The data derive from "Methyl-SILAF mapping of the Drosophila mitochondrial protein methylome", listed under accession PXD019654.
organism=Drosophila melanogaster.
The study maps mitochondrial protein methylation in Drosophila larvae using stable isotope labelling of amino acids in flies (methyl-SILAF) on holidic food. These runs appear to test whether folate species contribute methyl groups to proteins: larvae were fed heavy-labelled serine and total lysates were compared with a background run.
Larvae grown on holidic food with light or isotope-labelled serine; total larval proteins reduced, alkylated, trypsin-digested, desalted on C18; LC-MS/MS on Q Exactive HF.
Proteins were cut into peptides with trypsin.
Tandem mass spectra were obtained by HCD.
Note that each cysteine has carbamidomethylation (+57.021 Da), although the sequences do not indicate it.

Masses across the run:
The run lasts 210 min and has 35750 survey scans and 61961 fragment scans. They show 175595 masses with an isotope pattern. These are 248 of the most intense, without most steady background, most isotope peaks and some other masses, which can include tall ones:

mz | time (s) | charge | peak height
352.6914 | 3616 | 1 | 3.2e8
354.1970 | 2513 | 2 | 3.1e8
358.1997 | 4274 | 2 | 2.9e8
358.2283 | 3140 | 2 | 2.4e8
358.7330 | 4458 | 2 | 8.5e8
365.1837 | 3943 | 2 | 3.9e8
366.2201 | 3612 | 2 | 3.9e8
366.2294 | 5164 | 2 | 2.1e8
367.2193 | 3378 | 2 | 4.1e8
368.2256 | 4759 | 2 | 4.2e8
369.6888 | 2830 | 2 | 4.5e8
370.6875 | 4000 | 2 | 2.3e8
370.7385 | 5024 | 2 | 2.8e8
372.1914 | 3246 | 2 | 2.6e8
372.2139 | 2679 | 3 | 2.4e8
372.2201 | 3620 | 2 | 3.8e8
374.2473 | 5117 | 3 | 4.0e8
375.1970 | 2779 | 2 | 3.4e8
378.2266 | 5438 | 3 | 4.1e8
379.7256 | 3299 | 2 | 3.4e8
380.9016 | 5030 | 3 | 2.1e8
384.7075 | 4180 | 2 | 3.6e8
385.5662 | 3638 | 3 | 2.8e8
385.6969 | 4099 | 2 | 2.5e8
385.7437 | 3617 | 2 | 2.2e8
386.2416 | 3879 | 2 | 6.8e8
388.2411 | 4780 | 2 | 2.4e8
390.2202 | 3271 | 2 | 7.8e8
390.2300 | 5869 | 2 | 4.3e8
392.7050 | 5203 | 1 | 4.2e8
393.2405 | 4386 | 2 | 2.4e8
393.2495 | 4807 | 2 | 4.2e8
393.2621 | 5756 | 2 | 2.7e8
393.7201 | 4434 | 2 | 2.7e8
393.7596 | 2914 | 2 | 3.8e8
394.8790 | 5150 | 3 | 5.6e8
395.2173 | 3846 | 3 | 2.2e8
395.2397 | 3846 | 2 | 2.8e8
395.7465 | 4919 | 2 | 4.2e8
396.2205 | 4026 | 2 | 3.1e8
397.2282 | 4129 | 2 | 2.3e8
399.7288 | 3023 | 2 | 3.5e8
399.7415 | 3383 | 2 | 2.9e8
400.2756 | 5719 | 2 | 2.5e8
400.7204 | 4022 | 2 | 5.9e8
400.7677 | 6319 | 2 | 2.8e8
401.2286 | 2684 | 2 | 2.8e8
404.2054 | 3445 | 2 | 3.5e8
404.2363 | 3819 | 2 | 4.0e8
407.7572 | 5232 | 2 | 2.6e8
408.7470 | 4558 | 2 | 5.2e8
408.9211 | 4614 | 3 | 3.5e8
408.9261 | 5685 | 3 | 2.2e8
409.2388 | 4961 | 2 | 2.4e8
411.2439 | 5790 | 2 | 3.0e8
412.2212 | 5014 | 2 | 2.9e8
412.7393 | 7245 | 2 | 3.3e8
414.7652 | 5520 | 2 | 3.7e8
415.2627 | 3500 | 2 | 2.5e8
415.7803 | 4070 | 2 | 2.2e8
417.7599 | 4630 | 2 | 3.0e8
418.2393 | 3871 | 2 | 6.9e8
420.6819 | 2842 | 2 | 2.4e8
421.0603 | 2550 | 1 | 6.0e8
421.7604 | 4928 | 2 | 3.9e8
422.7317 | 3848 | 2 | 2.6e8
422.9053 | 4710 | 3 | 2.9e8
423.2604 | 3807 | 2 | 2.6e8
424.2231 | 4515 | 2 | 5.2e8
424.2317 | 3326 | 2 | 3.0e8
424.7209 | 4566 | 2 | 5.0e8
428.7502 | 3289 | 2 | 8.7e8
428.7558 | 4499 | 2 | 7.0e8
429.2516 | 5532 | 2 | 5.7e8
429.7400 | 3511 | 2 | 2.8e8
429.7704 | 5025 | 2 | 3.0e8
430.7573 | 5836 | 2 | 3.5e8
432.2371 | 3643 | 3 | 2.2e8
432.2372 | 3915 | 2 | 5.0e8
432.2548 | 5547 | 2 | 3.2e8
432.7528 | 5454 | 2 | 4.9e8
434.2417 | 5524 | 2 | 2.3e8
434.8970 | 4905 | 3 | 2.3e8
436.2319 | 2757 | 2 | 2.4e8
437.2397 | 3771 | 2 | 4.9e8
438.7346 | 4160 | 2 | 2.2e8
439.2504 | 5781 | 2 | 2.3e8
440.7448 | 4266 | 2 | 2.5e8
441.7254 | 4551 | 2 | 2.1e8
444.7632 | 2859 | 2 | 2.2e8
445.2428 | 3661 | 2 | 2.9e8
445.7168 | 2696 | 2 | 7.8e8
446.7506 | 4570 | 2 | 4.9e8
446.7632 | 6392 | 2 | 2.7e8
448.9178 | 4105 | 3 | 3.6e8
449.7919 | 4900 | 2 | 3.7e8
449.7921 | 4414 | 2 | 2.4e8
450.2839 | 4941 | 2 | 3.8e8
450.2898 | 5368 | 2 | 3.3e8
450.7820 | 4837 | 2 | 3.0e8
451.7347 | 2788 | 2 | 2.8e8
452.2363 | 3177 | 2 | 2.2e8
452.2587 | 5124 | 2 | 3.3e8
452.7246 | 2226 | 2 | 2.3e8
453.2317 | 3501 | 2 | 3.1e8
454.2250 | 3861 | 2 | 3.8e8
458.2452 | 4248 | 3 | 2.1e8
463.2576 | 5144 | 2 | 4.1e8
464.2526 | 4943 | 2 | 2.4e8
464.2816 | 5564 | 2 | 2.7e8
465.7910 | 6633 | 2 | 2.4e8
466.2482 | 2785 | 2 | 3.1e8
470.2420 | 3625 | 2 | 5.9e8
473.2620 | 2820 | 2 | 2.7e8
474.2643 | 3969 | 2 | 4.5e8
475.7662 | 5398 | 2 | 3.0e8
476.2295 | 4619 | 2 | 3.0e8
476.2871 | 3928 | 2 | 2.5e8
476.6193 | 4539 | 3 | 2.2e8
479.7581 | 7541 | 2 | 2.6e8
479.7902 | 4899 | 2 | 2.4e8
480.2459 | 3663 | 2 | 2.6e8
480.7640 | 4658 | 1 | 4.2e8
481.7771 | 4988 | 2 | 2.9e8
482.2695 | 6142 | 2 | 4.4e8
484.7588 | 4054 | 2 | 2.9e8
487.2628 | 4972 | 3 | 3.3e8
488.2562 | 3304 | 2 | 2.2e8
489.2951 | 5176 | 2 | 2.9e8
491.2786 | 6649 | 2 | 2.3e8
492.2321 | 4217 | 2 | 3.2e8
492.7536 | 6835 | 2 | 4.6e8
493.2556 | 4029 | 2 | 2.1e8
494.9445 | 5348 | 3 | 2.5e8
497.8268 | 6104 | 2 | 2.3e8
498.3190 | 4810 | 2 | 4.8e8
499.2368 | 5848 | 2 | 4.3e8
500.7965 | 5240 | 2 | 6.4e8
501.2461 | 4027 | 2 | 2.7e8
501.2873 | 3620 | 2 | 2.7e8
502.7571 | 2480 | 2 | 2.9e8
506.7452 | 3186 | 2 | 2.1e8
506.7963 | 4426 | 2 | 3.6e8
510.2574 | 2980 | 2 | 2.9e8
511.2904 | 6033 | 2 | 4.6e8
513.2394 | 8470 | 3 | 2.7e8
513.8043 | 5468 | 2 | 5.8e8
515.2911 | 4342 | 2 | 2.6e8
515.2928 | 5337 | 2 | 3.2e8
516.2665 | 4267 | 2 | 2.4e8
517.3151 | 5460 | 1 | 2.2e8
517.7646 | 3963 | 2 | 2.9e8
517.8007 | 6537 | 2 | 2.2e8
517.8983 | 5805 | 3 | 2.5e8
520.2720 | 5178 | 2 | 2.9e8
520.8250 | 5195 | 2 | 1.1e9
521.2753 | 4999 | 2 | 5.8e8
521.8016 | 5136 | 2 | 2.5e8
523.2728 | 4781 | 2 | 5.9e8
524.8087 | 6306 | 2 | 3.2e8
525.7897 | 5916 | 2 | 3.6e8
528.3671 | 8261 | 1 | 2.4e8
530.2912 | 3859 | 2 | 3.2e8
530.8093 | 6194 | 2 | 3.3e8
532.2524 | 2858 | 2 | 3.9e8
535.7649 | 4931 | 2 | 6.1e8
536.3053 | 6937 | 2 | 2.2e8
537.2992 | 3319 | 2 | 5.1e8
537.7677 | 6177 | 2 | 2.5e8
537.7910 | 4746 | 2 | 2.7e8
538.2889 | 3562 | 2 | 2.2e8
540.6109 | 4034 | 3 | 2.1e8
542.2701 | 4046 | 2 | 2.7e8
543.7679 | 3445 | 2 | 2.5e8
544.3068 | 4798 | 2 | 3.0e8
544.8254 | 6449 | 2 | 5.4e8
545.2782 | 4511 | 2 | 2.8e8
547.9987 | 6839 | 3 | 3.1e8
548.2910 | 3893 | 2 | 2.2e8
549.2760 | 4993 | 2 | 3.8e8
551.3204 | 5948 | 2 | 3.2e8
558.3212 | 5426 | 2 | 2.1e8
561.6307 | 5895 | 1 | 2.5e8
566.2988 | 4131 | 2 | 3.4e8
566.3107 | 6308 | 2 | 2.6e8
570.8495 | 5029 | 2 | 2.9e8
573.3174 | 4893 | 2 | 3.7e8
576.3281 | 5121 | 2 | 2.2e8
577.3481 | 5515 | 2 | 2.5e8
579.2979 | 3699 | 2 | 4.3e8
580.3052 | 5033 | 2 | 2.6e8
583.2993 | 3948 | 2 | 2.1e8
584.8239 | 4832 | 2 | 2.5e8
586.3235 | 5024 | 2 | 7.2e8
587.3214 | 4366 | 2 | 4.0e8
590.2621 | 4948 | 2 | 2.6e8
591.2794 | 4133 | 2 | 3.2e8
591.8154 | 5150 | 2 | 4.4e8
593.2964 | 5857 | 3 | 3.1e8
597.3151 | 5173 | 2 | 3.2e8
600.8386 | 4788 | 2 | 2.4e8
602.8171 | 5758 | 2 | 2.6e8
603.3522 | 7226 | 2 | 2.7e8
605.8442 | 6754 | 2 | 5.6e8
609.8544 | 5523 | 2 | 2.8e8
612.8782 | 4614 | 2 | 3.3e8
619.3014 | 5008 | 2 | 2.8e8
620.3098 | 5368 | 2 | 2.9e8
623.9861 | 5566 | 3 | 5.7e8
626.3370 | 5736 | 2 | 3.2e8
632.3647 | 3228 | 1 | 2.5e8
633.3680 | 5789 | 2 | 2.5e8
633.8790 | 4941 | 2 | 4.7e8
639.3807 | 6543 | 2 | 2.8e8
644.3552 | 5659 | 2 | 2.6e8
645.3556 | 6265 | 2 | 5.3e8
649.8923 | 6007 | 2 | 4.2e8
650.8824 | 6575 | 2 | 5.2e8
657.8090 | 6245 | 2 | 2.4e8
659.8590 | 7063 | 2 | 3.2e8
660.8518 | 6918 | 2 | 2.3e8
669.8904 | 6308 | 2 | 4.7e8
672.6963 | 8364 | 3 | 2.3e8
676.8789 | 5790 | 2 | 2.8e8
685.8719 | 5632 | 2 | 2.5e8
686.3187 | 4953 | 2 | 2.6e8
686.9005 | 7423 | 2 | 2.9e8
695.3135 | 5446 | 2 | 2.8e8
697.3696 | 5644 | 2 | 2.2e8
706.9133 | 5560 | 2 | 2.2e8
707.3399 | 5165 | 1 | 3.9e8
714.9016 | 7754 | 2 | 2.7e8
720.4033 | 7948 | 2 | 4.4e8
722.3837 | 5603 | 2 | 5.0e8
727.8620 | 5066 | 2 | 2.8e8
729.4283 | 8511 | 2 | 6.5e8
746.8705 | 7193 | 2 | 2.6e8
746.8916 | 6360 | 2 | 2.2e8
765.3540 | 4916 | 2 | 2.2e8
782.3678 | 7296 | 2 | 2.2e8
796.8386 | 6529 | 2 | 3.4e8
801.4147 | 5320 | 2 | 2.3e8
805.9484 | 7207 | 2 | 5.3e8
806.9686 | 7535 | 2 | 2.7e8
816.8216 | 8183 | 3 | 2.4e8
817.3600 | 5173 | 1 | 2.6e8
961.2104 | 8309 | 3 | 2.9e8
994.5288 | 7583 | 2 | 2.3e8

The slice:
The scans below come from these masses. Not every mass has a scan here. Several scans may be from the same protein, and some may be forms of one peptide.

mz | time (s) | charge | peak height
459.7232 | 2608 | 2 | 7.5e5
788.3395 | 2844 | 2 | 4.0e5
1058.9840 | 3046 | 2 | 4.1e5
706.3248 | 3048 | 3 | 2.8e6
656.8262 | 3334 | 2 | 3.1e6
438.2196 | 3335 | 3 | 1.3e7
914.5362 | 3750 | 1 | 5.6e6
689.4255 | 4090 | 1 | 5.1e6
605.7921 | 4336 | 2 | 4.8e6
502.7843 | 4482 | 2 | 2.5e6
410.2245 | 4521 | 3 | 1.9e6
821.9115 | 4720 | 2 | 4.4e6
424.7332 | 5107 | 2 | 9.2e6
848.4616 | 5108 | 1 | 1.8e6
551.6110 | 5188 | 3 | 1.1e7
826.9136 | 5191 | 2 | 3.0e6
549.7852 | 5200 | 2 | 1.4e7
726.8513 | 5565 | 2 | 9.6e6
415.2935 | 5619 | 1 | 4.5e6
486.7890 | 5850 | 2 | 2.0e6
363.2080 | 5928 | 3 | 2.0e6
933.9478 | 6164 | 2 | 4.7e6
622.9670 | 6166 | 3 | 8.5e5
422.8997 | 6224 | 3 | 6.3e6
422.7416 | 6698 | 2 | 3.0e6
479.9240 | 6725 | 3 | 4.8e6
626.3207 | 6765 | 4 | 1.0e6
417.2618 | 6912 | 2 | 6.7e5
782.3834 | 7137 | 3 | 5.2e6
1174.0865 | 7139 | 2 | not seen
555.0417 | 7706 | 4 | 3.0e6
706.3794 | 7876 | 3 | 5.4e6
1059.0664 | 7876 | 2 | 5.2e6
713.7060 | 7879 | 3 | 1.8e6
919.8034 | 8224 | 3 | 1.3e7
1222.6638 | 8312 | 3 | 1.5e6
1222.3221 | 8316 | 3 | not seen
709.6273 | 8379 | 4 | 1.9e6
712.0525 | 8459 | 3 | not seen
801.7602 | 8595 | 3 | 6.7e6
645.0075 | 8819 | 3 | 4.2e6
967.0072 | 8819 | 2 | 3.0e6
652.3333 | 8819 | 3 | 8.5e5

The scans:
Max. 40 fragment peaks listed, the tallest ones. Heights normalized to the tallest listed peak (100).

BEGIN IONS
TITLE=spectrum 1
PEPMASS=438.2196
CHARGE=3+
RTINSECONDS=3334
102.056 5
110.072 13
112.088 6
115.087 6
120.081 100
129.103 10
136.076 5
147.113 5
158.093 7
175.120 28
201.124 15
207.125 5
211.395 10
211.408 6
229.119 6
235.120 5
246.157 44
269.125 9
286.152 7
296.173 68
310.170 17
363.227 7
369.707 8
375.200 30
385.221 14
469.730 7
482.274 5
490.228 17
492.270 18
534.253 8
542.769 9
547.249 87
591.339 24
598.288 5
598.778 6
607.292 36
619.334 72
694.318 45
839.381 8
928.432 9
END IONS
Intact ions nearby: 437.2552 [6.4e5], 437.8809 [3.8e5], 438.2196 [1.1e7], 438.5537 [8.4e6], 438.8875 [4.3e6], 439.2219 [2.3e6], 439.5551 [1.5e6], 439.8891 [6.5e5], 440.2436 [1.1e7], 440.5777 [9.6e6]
Proposed sequence: VERPHFGDEAR - 99%
Protein: LP04613p (Dmel\CG10877, Q9VDL4)
Peak annotations:
175.120  y1
246.157  y2
375.200  y3
490.228  y4
547.249  y5
694.318  y6
928.432  y8
542.769  y9^2+
607.292  y10^2+
229.119  b2
385.221  b3
482.274  b4
619.334  b5
310.170  b5^2+
469.730  b8^2+
534.253  b9^2+
158.093  y1-17
598.288  y10-18^2+
598.778  y10-17^2+
201.124  a2
591.339  a5
207.125  PH-28 internal
235.120  PH internal
286.152  ER internal
102.056  immonium E
110.072  immonium H
112.088  immonium R-17
120.081  immonium F

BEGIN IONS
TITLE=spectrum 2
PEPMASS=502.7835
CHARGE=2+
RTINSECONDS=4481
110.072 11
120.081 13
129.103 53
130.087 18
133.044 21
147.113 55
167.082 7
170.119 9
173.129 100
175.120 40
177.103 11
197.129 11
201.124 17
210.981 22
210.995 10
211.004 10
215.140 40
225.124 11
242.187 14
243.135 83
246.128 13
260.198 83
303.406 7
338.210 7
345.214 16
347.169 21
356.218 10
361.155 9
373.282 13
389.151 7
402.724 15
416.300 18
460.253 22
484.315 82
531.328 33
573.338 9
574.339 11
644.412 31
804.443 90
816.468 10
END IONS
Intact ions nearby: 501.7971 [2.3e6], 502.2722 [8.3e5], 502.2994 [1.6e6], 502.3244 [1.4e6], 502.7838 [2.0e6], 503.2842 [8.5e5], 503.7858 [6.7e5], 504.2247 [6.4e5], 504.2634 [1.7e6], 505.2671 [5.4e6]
Proposed sequence: SICIDIKR - 99%
Protein: LP04613p (Dmel\CG10877, Q9VDL4)
Peak annotations:
175.120  y1
416.300  y3
531.328  y4
644.412  y5
804.443  y6
402.724  y6^2+
201.124  b2
361.155  b3
173.129  a2
389.151  CID internal
133.044  immonium C(cam)

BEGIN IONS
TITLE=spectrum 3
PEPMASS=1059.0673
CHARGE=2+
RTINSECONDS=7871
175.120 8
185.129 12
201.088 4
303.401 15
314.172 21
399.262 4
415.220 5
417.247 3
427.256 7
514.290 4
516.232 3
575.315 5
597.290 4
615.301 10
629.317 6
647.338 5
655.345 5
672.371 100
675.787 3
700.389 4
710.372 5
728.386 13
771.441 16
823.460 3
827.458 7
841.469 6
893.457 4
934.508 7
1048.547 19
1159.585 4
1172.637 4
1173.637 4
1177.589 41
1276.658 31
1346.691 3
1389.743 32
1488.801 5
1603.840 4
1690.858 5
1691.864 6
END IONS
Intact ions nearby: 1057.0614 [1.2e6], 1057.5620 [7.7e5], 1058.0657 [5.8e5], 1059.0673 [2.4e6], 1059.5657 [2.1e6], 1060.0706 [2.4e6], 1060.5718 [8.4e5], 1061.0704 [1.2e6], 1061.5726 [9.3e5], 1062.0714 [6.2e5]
Proposed sequence: LAEISDVLVENYVPGTLER - 99%
Protein: LP04613p (Dmel\CG10877, Q9VDL4)
Peak annotations:
175.120  y1
417.247  y3
575.315  y5
672.371  y6
771.441  y7
934.508  y8
1048.547  y9
1177.589  y10
1276.658  y11
1389.743  y12
1488.801  y13
1603.840  y14
1690.858  y15
185.129  b2
314.172  b3
427.256  b4
514.290  b5
629.317  b6
728.386  b7
841.469  b8
1346.691  b12
655.345  y6-17
1159.585  y10-18
710.372  b7-18
823.460  b8-18
399.262  a4
700.389  a7
201.088  AE internal
415.220  ISDV internal
1691.864  y15 isotope

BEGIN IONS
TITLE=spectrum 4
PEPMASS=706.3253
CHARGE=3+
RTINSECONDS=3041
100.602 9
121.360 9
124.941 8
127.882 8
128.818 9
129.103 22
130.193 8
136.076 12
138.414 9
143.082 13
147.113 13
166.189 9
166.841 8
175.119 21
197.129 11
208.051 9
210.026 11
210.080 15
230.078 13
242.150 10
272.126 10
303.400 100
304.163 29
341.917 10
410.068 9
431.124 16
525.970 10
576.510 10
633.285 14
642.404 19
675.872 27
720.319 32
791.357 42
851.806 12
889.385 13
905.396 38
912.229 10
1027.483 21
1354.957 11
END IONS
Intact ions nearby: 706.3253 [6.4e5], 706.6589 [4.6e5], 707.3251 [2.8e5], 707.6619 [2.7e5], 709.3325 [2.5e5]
Proposed sequence: AAVGDKNNAADNANASDVDER - 90%
Protein: LP04613p (Dmel\CG10877, Q9VDL4)
Peak annotations:
175.119  y1
304.163  y2
633.285  y5
720.319  y6
791.357  y7
905.396  y8
143.082  b2
242.150  b3
1027.483  b11
272.126  VGD internal

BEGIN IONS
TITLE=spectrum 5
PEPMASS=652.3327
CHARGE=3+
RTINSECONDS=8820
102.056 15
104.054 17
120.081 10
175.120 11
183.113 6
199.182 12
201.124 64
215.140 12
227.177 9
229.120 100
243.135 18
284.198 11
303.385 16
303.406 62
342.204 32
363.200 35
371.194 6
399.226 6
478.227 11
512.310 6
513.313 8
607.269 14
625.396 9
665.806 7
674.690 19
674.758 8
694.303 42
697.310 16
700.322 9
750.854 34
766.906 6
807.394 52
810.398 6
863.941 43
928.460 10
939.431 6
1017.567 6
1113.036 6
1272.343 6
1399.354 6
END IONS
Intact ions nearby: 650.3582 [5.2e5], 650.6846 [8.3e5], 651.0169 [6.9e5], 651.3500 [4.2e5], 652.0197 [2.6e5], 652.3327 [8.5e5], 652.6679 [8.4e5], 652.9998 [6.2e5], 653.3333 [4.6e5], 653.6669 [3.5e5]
Proposed sequence: VELLGILEQMLSEDTSR with a sodium ion in place of a proton (+21.982 Da) (unlocalised) - 90%
Protein: LP04613p (Dmel\CG10877, Q9VDL4)
Peak annotations:
175.120  y1
363.200  y3
478.227  y4
607.269  y5
694.303  y6
807.394  y7
665.806  y11^2+
750.854  y13^2+
863.941  y15^2+
928.460  y16^2+
229.120  b2
342.204  b3
512.310  b5
625.396  b6
1017.567  b9
201.124  a2
199.182  LL-28 internal
215.140  EL-28 internal
227.177  LL internal
243.135  EL internal
284.198  LLG internal
102.056  immonium E
104.054  immonium M

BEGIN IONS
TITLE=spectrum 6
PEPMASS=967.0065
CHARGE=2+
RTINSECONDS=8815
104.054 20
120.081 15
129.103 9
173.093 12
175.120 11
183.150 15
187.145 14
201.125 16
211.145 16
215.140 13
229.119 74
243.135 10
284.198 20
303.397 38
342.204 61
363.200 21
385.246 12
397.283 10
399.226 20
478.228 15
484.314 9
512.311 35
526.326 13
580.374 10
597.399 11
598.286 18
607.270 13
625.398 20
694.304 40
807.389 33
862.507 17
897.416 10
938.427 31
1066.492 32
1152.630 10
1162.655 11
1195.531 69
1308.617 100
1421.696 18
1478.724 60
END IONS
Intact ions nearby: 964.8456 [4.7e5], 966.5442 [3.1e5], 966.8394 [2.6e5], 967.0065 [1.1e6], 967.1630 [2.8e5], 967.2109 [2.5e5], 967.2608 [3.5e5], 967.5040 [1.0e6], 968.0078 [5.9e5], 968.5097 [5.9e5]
Relative to scan 5, this peptide measures about 21.98 Da lighter. Recurring here: that scan's b5, b6, y1, y3, y4, y5, y6 and y7.
Proposed sequence: VELLGILEQMLSEDTSR - 99%
Protein: LP04613p (Dmel\CG10877, Q9VDL4)
Peak annotations:
175.120  y1
363.200  y3
478.228  y4
607.270  y5
694.304  y6
807.389  y7
938.427  y8
1066.492  y9
1195.531  y10
1308.617  y11
1421.696  y12
1478.724  y13
229.119  b2
342.204  b3
512.311  b5
625.398  b6
201.125  a2
484.314  a5
597.399  a6
215.140  EL-28 internal
243.135  EL internal
284.198  LLG internal
397.283  LLGI internal
104.054  immonium M

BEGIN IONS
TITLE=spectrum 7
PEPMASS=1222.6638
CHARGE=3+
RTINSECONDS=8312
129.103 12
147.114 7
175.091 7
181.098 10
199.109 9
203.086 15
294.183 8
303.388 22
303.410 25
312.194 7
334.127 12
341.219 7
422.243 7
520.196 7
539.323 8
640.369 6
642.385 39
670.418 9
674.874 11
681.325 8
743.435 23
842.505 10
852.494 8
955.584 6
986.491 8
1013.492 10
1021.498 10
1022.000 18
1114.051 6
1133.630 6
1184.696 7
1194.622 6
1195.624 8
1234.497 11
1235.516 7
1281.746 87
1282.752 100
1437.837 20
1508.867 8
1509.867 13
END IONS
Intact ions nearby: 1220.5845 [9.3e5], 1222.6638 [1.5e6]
Proposed sequence: AMMADKDGYNHPLTLLAAGAIAGVPAASLVTPADVIK with an M+3 precursor - 85%
Protein: Electrogenic aspartate/glutamate antiporter Aralar, mitochondrial (Aralar, Q9VA73)
Peak annotations:
147.114  y1
642.385  y6
743.435  y7
842.505  y8
955.584  y9
1184.696  y12
1281.746  y13
1437.837  y15
1508.867  y16
203.086  b2
334.127  b3
520.196  b5
1234.497  b11
1021.498  b20^2+
129.103  y1-18
175.091  a2
181.098  TP-18 internal
199.109  TP internal
294.183  PLT-18 internal
312.194  PLT internal
341.219  IAGV internal
539.323  PAASLV internal
1022.000  b20^2+ isotope
1282.752  y13 isotope
1509.867  y16 isotope

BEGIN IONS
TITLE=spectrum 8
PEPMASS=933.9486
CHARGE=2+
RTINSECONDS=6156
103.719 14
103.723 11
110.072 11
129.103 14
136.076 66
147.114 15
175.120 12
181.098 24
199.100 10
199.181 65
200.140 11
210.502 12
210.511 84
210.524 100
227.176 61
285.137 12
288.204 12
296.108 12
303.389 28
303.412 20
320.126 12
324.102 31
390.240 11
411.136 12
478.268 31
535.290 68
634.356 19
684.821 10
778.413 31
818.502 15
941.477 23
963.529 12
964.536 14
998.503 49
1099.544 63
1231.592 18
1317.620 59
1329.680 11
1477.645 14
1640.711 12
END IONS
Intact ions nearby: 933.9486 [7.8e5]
Proposed sequence: LIYCSMTGYGSVGPYAK - 99%
Protein: LP04613p (Dmel\CG10877, Q9VDL4)
Peak annotations:
147.114  y1
478.268  y4
535.290  y5
634.356  y6
778.413  y8
941.477  y9
998.503  y10
1099.544  y11
1317.620  y13
1477.645  y14
1640.711  y15
227.176  b2
390.240  b3
129.103  y1-18
200.140  y2-18
199.181  a2
296.108  YC-28 internal
320.126  SMT internal
324.102  YC internal
411.136  YCS internal
136.076  immonium Y

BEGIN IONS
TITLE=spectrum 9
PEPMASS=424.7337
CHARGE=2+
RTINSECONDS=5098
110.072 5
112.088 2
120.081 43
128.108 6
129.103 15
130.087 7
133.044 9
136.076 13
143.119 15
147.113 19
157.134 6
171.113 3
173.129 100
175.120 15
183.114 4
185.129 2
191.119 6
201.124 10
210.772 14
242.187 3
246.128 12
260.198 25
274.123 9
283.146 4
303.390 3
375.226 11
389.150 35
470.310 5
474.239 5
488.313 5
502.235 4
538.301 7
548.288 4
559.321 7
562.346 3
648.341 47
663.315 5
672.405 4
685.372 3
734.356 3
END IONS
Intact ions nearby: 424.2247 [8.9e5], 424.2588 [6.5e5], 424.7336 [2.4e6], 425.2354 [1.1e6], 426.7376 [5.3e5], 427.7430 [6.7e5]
Compared with scan 2, the neutral mass is about 156.10 Da lighter. Recurring here: that scan's b2. Moved by the same mass: that scan's y3 to 260.198 (y2 here), y4 to 375.226 (y3 here), y5 to 488.313 (y4 here), y6 to 648.341 (y5 here).
Proposed sequence: SICIDIK - 99%
Protein: LP04613p (Dmel\CG10877, Q9VDL4)
Peak annotations:
147.113  y1
260.198  y2
375.226  y3
488.313  y4
648.341  y5
201.124  b2
474.239  b4
129.103  y1-18
130.087  y1-17
242.187  y2-18
183.114  b2-18
173.129  a2
246.128  IC-28 internal
274.123  IC internal
389.150  CID internal
502.235  ICID internal
133.044  immonium C(cam)

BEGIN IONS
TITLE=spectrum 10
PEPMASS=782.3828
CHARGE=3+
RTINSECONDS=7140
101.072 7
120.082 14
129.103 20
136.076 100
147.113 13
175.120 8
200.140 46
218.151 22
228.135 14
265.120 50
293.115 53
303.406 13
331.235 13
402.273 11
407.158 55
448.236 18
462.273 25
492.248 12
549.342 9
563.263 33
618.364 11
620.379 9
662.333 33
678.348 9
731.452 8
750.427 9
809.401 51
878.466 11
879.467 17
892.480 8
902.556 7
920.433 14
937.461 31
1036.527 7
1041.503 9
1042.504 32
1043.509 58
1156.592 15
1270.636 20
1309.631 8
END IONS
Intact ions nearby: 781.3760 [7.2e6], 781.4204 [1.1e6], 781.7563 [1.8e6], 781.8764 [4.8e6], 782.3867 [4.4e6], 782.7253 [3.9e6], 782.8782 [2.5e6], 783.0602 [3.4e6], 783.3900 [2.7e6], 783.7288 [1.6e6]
Proposed sequence: TKDGYLTLGTGSDVQFVDLCR - 90%
Protein: LP04613p (Dmel\CG10877, Q9VDL4)
Peak annotations:
175.120  y1
448.236  y3
563.263  y4
662.333  y5
809.401  y6
937.461  y7
1036.527  y8
678.348  b6
892.480  b8
1309.631  b13
920.433  y7-17
101.072  immonium Q
120.082  immonium F
136.076  immonium Y

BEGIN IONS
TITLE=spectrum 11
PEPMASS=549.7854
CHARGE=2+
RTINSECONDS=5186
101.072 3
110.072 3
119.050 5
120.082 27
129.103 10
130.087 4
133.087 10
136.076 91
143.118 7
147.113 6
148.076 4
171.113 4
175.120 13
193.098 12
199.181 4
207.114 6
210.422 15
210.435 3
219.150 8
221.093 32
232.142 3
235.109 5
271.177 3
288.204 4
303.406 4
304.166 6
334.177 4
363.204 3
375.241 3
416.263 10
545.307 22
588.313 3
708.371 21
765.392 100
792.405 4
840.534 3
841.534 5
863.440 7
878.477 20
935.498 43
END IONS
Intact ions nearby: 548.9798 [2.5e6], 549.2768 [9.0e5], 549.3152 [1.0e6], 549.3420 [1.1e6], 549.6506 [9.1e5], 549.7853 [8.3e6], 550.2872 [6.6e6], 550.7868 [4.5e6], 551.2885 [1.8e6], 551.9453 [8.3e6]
Proposed sequence: YGLGYEQLR - 99%
Protein: LP04613p (Dmel\CG10877, Q9VDL4)
Peak annotations:
175.120  y1
288.204  y2
416.263  y3
545.307  y4
708.371  y5
765.392  y6
878.477  y7
935.498  y8
221.093  b2
334.177  b3
271.177  y2-17
193.098  a2
143.118  GL-28 internal
171.113  GL internal
101.072  immonium Q
136.076  immonium Y

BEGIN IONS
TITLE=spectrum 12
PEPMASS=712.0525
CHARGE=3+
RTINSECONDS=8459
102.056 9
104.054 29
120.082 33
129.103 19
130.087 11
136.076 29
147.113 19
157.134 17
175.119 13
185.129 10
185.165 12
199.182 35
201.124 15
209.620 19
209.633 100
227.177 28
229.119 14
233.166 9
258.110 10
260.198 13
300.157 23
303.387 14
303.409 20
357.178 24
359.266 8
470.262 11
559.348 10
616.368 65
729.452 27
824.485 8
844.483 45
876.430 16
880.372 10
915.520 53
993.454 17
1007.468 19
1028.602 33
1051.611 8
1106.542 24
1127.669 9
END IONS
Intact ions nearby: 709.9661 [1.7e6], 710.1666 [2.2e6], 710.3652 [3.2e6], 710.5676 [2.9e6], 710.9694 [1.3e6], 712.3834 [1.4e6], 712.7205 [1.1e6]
Proposed sequence: IIAGPYCTMVLADLGAEVIK - 99%
Protein: LP04613p (Dmel\CG10877, Q9VDL4)
Peak annotations:
147.113  y1
260.198  y2
359.266  y3
559.348  y5
616.368  y6
729.452  y7
844.483  y8
915.520  y9
1028.602  y10
1127.669  y11
227.177  b2
876.430  b8
1007.468  b9
1106.542  b10
129.103  y1-18
130.087  y1-17
199.182  a2
157.134  IA-28 internal
185.129  IA internal
201.124  DL-28 internal
229.119  DL internal
258.110  GAE internal
300.157  LAD internal
357.178  ADLG internal
102.056  immonium E
104.054  immonium M
136.076  immonium Y

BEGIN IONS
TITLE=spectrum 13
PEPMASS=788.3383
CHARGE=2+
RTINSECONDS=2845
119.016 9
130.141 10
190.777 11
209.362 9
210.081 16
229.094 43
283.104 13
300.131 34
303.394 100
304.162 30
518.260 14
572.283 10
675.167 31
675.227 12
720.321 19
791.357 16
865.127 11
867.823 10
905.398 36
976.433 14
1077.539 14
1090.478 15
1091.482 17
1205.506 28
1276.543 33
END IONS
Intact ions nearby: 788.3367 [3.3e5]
Relative to scan 4, the neutral mass is about 541.29 Da lighter. Recurring here: that scan's y2, y6, y7 and y8.
Proposed sequence: NNAADNANASDVDER - 99%
Protein: LP04613p (Dmel\CG10877, Q9VDL4)
Peak annotations:
304.162  y2
518.260  y4
720.321  y6
791.357  y7
905.398  y8
976.433  y9
1090.478  y10
1205.506  y11
1276.543  y12
229.094  b2
300.131  b3
283.104  b3-17
1091.482  y10 isotope

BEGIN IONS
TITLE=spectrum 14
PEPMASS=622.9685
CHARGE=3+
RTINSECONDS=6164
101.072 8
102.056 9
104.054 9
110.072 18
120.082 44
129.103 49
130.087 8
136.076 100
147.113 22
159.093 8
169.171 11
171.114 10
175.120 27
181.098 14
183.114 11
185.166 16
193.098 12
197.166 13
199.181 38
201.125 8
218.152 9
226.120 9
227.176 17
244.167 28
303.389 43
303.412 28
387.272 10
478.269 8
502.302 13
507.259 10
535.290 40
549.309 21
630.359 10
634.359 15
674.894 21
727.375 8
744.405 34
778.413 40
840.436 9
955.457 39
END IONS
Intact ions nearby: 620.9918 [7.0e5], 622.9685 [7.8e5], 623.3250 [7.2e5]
The same neutral mass as scan 8, at another charge and at about the same time. Recurring here: that scan's b2, y1, y4, y5, y6 and y8.
Proposed sequence: LIYCSMTGYGSVGPYAK - 90%
Protein: LP04613p (Dmel\CG10877, Q9VDL4)
Peak annotations:
147.113  y1
218.152  y2
478.269  y4
535.290  y5
634.359  y6
778.413  y8
227.176  b2
129.103  y1-18
130.087  y1-17
201.125  y2-17
199.181  a2
104.054  immonium M
136.076  immonium Y

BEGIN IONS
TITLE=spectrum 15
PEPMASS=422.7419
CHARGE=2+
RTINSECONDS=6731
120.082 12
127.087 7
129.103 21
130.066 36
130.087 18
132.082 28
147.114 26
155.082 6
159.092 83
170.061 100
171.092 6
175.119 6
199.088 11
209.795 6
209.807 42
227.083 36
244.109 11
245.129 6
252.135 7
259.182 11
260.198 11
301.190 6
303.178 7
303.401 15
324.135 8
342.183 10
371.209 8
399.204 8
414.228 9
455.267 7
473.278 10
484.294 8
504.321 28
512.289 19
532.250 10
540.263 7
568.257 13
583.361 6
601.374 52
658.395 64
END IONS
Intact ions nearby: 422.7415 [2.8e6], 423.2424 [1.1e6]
Proposed sequence: WGPPFLK - 99%
Protein: LP04613p (Dmel\CG10877, Q9VDL4)
Peak annotations:
147.114  y1
260.198  y2
504.321  y4
601.374  y5
301.190  y5^2+
658.395  y6
244.109  b2
129.103  y1-18
130.087  y1-17
414.228  p-17^2+
127.087  GP-28 internal
155.082  GP internal
245.129  PF internal
252.135  GPP internal
342.183  PPF internal
399.204  GPPF internal
455.267  PPFL internal
120.082  immonium F
159.092  immonium W

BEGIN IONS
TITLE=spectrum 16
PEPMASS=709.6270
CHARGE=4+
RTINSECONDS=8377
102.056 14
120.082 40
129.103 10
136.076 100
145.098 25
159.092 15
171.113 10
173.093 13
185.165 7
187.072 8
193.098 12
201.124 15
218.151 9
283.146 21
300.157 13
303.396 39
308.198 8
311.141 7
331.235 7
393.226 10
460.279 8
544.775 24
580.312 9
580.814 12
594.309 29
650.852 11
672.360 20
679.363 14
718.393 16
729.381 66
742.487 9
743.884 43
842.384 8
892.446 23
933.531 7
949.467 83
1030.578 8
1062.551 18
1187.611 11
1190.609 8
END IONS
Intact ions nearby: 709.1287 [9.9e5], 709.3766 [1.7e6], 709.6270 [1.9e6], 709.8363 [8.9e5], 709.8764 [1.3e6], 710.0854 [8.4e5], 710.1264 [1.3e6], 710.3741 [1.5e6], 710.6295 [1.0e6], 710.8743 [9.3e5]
Proposed sequence: TAPPILGQHTDEVLGELLGYGPDELAK with an M+2 precursor - 90%
Protein: LP04613p (Dmel\CG10877, Q9VDL4)
Peak annotations:
218.151  y2
331.235  y3
460.279  y4
672.360  y6
729.381  y7
892.446  y8
949.467  y9
1062.551  y10
173.093  b2
1187.611  b23^2+
129.103  y1-18
201.124  y2-17
145.098  a2
171.113  LG internal
187.072  GE internal
300.157  LGE internal
308.198  PPI internal
102.056  immonium E
136.076  immonium Y

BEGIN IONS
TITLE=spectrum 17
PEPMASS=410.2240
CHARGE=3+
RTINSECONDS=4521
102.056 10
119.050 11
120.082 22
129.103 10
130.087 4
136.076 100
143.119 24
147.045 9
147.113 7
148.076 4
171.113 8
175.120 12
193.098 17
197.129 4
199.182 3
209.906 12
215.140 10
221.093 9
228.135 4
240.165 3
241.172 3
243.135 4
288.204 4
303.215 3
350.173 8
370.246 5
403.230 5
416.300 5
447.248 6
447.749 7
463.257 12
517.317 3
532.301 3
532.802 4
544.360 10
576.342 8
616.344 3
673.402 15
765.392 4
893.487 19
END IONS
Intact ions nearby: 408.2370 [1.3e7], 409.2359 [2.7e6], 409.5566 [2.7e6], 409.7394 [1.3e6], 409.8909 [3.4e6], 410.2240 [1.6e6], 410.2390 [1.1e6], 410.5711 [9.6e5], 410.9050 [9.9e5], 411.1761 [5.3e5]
Proposed sequence: YGLGYEQLRK with an M+2 precursor - 90%
Protein: LP04613p (Dmel\CG10877, Q9VDL4)
Peak annotations:
147.113  y1
303.215  y2
416.300  y3
544.360  y4
673.402  y5
893.487  y7
447.248  y7^2+
532.301  y9^2+
221.093  b2
129.103  y1-18
130.087  y1-17
193.098  a2
143.119  GL-28 internal
171.113  GL internal
228.135  GLG internal
102.056  immonium E
136.076  immonium Y
447.749  y7^2+ isotope
532.802  y9^2+ isotope

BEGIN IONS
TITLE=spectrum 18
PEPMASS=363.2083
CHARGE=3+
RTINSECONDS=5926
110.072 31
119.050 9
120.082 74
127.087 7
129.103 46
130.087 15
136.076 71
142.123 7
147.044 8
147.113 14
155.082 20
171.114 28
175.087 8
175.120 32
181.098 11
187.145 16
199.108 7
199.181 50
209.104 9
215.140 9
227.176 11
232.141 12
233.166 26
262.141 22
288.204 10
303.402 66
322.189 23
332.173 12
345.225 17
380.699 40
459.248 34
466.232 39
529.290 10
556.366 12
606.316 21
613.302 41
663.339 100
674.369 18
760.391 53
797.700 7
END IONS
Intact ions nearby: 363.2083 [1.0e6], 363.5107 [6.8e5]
Proposed sequence: LLTPGFHFR - 99%
Protein: Probable cytochrome P450 4s3 (Cyp4s3, Q9VXY0)
Peak annotations:
175.120  y1
322.189  y2
459.248  y3
606.316  y4
663.339  y5
332.173  y5^2+
760.391  y6
380.699  y6^2+
227.176  b2
199.181  a2
127.087  PG-28 internal
155.082  PG internal
171.114  TP-28 internal
181.098  TP-18 internal
187.145  LT-28 internal
199.108  TP internal
215.140  LT internal
110.072  immonium H
120.082  immonium F

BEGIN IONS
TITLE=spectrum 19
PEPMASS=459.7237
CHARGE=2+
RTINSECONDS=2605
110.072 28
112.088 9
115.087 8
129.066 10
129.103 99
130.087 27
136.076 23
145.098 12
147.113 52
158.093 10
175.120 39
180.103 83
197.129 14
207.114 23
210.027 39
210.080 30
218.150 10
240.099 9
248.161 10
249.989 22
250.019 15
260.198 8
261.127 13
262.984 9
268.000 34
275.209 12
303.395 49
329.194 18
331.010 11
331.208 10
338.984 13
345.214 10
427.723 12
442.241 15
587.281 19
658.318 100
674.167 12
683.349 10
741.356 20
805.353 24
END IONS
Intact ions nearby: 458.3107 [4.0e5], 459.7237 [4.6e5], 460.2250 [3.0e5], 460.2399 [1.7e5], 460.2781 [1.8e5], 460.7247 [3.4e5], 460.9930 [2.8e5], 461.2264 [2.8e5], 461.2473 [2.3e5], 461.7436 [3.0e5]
Proposed sequence: IM(ox)AEEGPR - 99%
Protein: Electrogenic aspartate/glutamate antiporter Aralar, mitochondrial (Aralar, Q9VA73)
Peak annotations:
175.120  y1
329.194  y3
587.281  y5
658.318  y6
805.353  y7
261.127  b2
158.093  y1-17
741.356  y7-64
197.129  b2-64
427.723  p-64^2+
112.088  immonium R-17

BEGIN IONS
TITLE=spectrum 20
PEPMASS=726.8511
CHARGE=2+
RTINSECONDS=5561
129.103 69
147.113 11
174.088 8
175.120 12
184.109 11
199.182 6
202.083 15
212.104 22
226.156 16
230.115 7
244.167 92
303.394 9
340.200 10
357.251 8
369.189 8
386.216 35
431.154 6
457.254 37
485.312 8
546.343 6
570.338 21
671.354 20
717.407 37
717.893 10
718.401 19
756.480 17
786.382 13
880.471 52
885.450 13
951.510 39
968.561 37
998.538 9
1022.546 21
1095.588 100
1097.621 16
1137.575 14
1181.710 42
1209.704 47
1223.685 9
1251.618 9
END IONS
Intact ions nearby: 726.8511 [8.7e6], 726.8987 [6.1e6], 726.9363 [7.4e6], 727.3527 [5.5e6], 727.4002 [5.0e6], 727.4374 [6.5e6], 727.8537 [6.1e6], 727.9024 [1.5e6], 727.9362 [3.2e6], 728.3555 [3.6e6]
Proposed sequence: NSNDAAYFLAPNR - 99%
Protein: LP04613p (Dmel\CG10877, Q9VDL4)
Peak annotations:
175.120  y1
386.216  y3
457.254  y4
570.338  y5
717.407  y6
880.471  y7
951.510  y8
1022.546  y9
1137.575  y10
1251.618  y11
202.083  b2
431.154  b4
369.189  y3-17
174.088  a2
Probable second peptide in the scan: ILYRPIPDQLPK, 2+, precursor 726.94. Ions: y1 147.113, y2 244.167, y3 357.251, y4 485.312, b4 546.343, b6 756.480, b8 968.561, b10 1209.704

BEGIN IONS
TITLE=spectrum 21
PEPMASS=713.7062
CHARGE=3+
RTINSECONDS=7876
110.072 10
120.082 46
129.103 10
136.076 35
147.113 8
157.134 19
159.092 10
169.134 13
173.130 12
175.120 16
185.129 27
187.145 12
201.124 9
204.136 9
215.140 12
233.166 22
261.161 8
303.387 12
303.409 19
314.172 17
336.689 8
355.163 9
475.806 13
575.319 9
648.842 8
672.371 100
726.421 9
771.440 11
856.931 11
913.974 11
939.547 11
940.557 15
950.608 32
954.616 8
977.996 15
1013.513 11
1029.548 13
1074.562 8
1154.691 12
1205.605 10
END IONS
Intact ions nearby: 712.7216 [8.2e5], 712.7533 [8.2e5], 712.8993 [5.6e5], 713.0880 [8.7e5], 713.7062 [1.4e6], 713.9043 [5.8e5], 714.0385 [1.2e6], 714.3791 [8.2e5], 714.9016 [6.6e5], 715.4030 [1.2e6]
Compared with scan 3, this peptide measures about 21.98 Da heavier. Recurring here: that scan's b2, b3, y1, y5, y6 and y7.
Proposed sequence: LAEISDVLVENYVPGTLER with a sodium ion in place of a proton (+21.982 Da) (unlocalised) - 90%
Protein: LP04613p (Dmel\CG10877, Q9VDL4)
Peak annotations:
175.120  y1
575.319  y5
672.371  y6
336.689  y6^2+
771.440  y7
856.931  y15^2+
977.996  y17^2+
1013.513  y18^2+
185.129  b2
314.172  b3
1205.605  b11
157.134  a2
173.130  IS-28 internal
187.145  TL-28 internal
201.124  IS internal
215.140  TL internal
136.076  immonium Y

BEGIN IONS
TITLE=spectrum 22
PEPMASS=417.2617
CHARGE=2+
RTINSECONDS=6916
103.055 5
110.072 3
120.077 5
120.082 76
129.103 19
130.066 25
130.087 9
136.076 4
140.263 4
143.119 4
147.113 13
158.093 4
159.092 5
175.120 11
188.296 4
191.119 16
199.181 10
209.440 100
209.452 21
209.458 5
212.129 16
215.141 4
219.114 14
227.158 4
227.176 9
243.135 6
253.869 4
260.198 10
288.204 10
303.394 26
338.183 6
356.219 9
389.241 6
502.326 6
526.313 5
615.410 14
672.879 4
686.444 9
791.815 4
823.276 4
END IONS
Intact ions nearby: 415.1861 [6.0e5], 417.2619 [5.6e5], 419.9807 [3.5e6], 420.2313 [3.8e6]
Proposed sequence: FAILEIK - 35%; else FALLEIK - 30%; else FALLELK - 30%
Protein: Probable cytochrome P450 4ac2 (Cyp4ac2, Q9VMS8) (or a close relative)
Peak annotations, taking the likeliest candidate:
147.113  y1
260.198  y2
389.241  y3
502.326  y4
615.410  y5
686.444  y6
219.114  b2
129.103  y1-18
130.087  y1-17
191.119  a2
356.219  ILE internal
120.082  immonium F

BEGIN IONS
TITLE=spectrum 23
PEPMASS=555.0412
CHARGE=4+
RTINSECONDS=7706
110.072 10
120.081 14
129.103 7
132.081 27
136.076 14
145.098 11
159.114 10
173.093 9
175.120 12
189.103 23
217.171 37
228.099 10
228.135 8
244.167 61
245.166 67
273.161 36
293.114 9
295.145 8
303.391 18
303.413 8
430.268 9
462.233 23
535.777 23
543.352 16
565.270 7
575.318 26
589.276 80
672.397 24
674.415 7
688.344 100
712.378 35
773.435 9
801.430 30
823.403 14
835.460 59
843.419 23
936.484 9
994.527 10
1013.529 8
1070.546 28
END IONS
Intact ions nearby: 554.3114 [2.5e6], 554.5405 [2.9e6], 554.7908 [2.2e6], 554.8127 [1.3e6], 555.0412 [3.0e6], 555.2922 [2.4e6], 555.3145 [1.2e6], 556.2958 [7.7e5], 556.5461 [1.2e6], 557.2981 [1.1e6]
Proposed sequence: RPGYDVIASSVGGLMHITGER with an M+2 precursor - 99%
Protein: LP04613p (Dmel\CG10877, Q9VDL4)
Peak annotations:
175.120  y1
462.233  y4
575.318  y5
712.378  y6
843.419  y7
1013.529  y9
1070.546  y10
535.777  y10^2+
589.276  b5
295.145  b5^2+
688.344  b6
801.430  b7
773.435  a7
228.135  GGL internal
110.072  immonium H
136.076  immonium Y

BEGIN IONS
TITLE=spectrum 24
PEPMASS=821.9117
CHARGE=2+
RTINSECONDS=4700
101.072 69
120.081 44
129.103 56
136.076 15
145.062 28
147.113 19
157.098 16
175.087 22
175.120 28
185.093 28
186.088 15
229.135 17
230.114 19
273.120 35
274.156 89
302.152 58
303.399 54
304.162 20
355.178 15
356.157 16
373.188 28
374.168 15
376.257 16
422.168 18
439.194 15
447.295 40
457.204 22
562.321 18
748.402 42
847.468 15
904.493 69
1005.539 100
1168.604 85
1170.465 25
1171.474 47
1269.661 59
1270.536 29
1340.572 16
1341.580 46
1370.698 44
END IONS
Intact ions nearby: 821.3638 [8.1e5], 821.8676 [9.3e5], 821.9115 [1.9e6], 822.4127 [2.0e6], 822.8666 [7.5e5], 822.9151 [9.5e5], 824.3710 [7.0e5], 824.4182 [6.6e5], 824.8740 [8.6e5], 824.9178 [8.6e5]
Proposed sequence: SGQTTYTGVWDATKK - 99%
Protein: Electrogenic aspartate/glutamate antiporter Aralar, mitochondrial (Aralar, Q9VA73)
Peak annotations:
147.113  y1
376.257  y3
447.295  y4
562.321  y5
748.402  y6
847.468  y7
904.493  y8
1005.539  y9
1168.604  y10
1269.661  y11
1370.698  y12
145.062  b2
273.120  b3
374.168  b4
129.103  y1-18
356.157  b4-18
457.204  b5-18
157.098  GV internal
186.088  GQ internal
230.114  QT internal
101.072  immonium Q
136.076  immonium Y

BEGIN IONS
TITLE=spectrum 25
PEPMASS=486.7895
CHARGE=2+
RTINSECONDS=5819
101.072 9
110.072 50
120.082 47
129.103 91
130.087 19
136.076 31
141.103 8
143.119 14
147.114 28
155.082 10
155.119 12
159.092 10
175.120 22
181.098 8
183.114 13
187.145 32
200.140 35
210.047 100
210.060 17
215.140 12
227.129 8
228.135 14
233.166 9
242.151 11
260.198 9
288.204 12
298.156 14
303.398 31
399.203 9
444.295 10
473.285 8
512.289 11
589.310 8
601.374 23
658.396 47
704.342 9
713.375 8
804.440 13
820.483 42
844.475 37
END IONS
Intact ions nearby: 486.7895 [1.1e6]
Against scan 15, this peptide measures about 128.10 Da heavier. Shared peaks include that scan's y1, y2, y5 and y6.
Proposed sequence: KWGPPFLK - 99%
Protein: LP04613p (Dmel\CG10877, Q9VDL4)
Peak annotations:
147.114  y1
260.198  y2
601.374  y5
658.396  y6
844.475  y7
713.375  b6
129.103  y1-18
130.087  y1-17
298.156  b2-17
399.203  GPPF internal
120.082  immonium F
159.092  immonium W

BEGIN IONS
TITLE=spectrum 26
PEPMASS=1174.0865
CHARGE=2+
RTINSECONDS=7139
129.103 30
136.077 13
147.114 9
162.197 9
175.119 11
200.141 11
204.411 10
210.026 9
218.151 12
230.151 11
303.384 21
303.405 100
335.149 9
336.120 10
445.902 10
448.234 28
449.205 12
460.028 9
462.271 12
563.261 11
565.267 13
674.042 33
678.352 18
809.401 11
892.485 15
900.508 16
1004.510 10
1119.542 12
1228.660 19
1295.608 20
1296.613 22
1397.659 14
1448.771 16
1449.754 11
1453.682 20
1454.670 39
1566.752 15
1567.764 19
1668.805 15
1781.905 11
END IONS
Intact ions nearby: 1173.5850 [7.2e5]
Proposed sequence: TKDGYLTLGTGSDVQFVDLCR with an M+2 precursor - 95%
Protein: LP04613p (Dmel\CG10877, Q9VDL4)
Peak annotations:
175.119  y1
335.149  y2
448.234  y3
563.261  y4
809.401  y6
1295.608  y11
1453.682  y13
1566.752  y14
230.151  b2
565.267  b5
678.352  b6
892.485  b8
336.120  DGY internal
449.205  DGYL internal
136.077  immonium Y
1296.613  y11 isotope
1567.764  y14 isotope

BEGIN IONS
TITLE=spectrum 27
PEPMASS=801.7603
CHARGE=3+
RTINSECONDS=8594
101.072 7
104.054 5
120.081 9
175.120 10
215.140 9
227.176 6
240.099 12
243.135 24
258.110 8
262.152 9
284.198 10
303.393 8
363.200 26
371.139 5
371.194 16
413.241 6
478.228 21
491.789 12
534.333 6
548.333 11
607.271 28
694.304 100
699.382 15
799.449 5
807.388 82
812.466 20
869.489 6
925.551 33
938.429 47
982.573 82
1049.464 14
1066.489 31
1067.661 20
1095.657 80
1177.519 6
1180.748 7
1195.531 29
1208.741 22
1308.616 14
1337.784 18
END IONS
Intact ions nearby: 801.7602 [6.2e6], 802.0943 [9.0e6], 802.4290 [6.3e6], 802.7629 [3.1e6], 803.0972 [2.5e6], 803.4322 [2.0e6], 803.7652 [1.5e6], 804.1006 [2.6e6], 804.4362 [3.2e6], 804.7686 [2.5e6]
Relative to scan 6, the neutral mass is about 470.26 Da heavier. Recurring here: that scan's y4, y5, y6, y7, y8, y9, y10 and y11. Shifted by that mass: scan 6's b2 to 699.382 (b6 here), b3 to 812.466 (b7 here), b5 to 982.573 (b9 here), b6 to 1095.657 (b10 here).
Proposed sequence: VTNRVELLGILEQMLSEDTSR - 99%
Protein: LP04613p (Dmel\CG10877, Q9VDL4)
Peak annotations:
175.120  y1
262.152  y2
363.200  y3
478.228  y4
607.271  y5
694.304  y6
807.388  y7
938.429  y8
1066.489  y9
1195.531  y10
1308.616  y11
699.382  b6
812.466  b7
925.551  b8
982.573  b9
491.789  b9^2+
1095.657  b10
548.333  b10^2+
1208.741  b11
1337.784  b12
1049.464  y9-17
1177.519  y10-18
1067.661  a10
1180.748  a11
215.140  EL-28 internal
227.176  LL internal
240.099  EQ-18 internal
243.135  EL internal
258.110  EQ internal
284.198  LLG internal
371.194  LEQ internal
413.241  ELLG internal
101.072  immonium Q
104.054  immonium M

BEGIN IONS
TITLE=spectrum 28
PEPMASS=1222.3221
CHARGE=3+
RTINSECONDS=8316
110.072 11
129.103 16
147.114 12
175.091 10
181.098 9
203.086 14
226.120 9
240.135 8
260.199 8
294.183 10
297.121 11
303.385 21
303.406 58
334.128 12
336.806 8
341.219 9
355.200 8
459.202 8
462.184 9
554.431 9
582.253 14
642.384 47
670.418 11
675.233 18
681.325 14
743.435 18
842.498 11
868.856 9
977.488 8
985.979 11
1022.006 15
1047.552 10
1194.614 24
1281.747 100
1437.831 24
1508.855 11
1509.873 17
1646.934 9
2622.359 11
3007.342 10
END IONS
Proposed sequence: AMMADKDGYNHPLTLLAAGAIAGVPAASLVTPADVIK with an M+2 precursor - 80%; else AMMADKDGYN(deam)HPLTLLAAGAIAGVPAASLVTPADVIK with an M+1 precursor - 5%
Protein: Electrogenic aspartate/glutamate antiporter Aralar, mitochondrial (Aralar, Q9VA73)
Peak annotations, taking the likeliest candidate:
147.114  y1
260.199  y2
642.384  y6
743.435  y7
842.498  y8
1281.747  y13
1437.831  y15
1508.855  y16
203.086  b2
334.128  b3
985.979  b19^2+
129.103  y1-18
175.091  a2
240.135  PAA internal
341.219  IAGV internal
110.072  immonium H

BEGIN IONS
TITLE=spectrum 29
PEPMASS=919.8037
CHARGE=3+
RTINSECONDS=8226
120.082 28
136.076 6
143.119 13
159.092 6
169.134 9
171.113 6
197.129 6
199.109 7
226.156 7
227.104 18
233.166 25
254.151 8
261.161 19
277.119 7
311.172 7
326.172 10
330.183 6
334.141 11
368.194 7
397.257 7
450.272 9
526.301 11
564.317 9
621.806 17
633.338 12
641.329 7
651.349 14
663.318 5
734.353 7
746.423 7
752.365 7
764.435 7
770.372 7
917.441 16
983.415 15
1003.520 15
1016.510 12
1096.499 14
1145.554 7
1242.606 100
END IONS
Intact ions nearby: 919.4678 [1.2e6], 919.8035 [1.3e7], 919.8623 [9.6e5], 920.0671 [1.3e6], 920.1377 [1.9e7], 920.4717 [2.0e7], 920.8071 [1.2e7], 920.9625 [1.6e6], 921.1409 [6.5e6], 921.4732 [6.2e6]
Proposed sequence: LFEGASFPVGPVNSIPEVFEDEHIK - 90%
Protein: LP04613p (Dmel\CG10877, Q9VDL4)
Peak annotations:
397.257  y3
526.301  y4
641.329  y5
770.372  y6
917.441  y7
1016.510  y8
1145.554  y9
1242.606  y10
621.806  y10^2+
1003.520  y18^2+
261.161  b2
752.365  b7
734.353  b7-18
233.166  a2
169.134  PV-28 internal
197.129  PV internal
199.109  PE-28 internal
227.104  PE internal
254.151  PVG internal
277.119  FE internal
311.172  PVN internal
326.172  PEV internal
334.141  FEG internal
368.194  GPVN internal
450.272  PVGPV internal
564.317  PVGPVN internal
120.082  immonium F

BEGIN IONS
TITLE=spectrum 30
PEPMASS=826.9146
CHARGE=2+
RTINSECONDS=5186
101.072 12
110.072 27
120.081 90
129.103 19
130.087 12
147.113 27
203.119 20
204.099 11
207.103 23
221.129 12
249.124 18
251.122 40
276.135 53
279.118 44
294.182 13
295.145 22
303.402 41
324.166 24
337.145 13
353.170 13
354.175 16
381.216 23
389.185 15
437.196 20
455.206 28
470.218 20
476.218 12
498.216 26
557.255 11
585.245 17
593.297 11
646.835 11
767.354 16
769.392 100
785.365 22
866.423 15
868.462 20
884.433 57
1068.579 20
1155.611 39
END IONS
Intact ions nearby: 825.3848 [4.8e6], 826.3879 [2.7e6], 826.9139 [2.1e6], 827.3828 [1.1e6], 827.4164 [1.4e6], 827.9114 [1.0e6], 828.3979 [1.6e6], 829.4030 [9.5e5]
Proposed sequence: MGTAHSSIVPYQSFK - 99%
Protein: LP04613p (Dmel\CG10877, Q9VDL4)
Peak annotations:
147.113  y1
294.182  y2
381.216  y3
769.392  y6
868.462  y7
1068.579  y9
1155.611  y10
646.835  y11^2+
498.216  b5
585.245  b6
785.365  b8
884.433  b9
129.103  y1-18
130.087  y1-17
767.354  b8-18
866.423  b9-18
470.218  a5
557.255  a6
389.185  PYQ internal
476.218  PYQS internal
101.072  immonium Q
110.072  immonium H
120.081  immonium F

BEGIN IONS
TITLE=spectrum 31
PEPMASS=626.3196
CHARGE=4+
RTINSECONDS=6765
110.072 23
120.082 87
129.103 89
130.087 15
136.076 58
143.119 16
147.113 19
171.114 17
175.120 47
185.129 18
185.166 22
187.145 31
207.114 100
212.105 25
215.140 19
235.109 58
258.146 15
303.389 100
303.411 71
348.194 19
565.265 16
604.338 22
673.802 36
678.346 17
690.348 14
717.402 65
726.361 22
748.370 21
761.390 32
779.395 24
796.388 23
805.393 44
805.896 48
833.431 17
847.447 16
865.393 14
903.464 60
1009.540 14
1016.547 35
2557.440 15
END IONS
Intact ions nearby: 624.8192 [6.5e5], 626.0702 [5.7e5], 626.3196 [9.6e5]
Proposed sequence: TKDGYLTLGTGSDVQFVDLCRR with an M+1 precursor - 90%
Protein: LP04613p (Dmel\CG10877, Q9VDL4)
Peak annotations:
175.120  y1
604.338  y4
726.361  y12^2+
805.393  y14^2+
565.265  b5
678.346  b6
779.395  b7
796.388  y14-18^2+
903.464  y16-18^2+
761.390  b7-18
120.082  immonium F
136.076  immonium Y
805.896  y14^2+ isotope

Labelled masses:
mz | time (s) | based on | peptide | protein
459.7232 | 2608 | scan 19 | IM(ox)AEEGPR | Aralar
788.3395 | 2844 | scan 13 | NNAADNANASDVDER | LP04613p (Q9VDL4)
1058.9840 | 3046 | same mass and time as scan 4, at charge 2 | AAVGDKNNAADNANASDVDER | LP04613p (Q9VDL4)
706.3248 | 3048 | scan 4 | AAVGDKNNAADNANASDVDER | LP04613p (Q9VDL4)
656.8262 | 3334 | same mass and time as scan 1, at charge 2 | VERPHFGDEAR | LP04613p (Q9VDL4)
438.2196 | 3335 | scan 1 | VERPHFGDEAR | LP04613p (Q9VDL4)
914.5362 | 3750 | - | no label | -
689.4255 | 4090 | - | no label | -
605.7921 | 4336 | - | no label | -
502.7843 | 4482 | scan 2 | SICIDIKR | LP04613p (Q9VDL4)
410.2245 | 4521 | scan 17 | YGLGYEQLRK with an M+2 precursor | LP04613p (Q9VDL4)
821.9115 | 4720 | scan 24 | SGQTTYTGVWDATKK | Aralar
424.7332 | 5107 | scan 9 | SICIDIK | LP04613p (Q9VDL4)
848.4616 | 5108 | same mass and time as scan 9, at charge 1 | SICIDIK | LP04613p (Q9VDL4)
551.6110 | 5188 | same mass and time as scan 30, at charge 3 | MGTAHSSIVPYQSFK | LP04613p (Q9VDL4)
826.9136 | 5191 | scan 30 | MGTAHSSIVPYQSFK | LP04613p (Q9VDL4)
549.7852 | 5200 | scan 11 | YGLGYEQLR | LP04613p (Q9VDL4)
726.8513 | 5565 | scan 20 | NSNDAAYFLAPNR | LP04613p (Q9VDL4)
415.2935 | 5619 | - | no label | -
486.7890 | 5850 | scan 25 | KWGPPFLK | LP04613p (Q9VDL4)
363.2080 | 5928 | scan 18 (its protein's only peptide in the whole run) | LLTPGFHFR | Cyp4s3 (rests on one peptide)
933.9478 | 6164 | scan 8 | LIYCSMTGYGSVGPYAK | LP04613p (Q9VDL4)
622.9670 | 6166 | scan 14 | LIYCSMTGYGSVGPYAK | LP04613p (Q9VDL4)
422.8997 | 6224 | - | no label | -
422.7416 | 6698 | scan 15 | WGPPFLK | LP04613p (Q9VDL4)
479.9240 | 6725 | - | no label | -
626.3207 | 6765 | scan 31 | TKDGYLTLGTGSDVQFVDLCRR with an M+1 precursor | LP04613p (Q9VDL4)
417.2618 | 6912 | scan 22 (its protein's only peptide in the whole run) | FAILEIK (I or L uncertain) | Cyp4ac2 (or a close relative) (rests on one peptide)
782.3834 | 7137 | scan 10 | TKDGYLTLGTGSDVQFVDLCR | LP04613p (Q9VDL4)
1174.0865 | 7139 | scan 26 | TKDGYLTLGTGSDVQFVDLCR with an M+2 precursor | LP04613p (Q9VDL4)
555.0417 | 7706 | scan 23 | RPGYDVIASSVGGLMHITGER with an M+2 precursor | LP04613p (Q9VDL4)
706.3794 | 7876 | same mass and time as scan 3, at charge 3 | LAEISDVLVENYVPGTLER | LP04613p (Q9VDL4)
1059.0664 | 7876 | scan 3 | LAEISDVLVENYVPGTLER | LP04613p (Q9VDL4)
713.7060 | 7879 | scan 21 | LAEISDVLVENYVPGTLER with a sodium ion in place of a proton (+21.982 Da) (unlocalised) | LP04613p (Q9VDL4)
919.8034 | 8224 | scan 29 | LFEGASFPVGPVNSIPEVFEDEHIK | LP04613p (Q9VDL4)
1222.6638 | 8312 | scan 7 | AMMADKDGYNHPLTLLAAGAIAGVPAASLVTPADVIK with an M+3 precursor | Aralar
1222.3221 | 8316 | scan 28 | AMMADKDGYNHPLTLLAAGAIAGVPAASLVTPADVIK with an M+2 precursor (uncertain) | Aralar
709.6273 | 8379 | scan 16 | TAPPILGQHTDEVLGELLGYGPDELAK with an M+2 precursor | LP04613p (Q9VDL4)
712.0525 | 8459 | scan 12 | IIAGPYCTMVLADLGAEVIK | LP04613p (Q9VDL4)
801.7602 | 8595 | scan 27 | VTNRVELLGILEQMLSEDTSR | LP04613p (Q9VDL4)
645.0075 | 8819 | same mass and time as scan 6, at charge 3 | VELLGILEQMLSEDTSR | LP04613p (Q9VDL4)
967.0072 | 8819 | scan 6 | VELLGILEQMLSEDTSR | LP04613p (Q9VDL4)
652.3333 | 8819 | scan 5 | VELLGILEQMLSEDTSR + a sodium ion in place of a proton (+21.982 Da) (site open) | LP04613p (Q9VDL4)

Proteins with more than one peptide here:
- Scans 1, 2, 3, 4, 5, 6, 8, 9, 10, 11, 12, 13, 14, 15, 16, 17, 20, 21, 23, 25, 26, 27, 29, 30 and 31: 21 peptides of LP04613p (Dmel\CG10877, Q9VDL4). These scans cover residues 26-46, 60-111, 115-122, 130-158, 163-200, 269-305, 324-344, 349-373 and 407-433 of its 441 residues.
- Scans 7, 19, 24 and 28: 3 peptides of Electrogenic aspartate/glutamate antiporter Aralar, mitochondrial (Aralar, Q9VA73). These scans cover residues 522-558 and 567-589 of its 695 residues.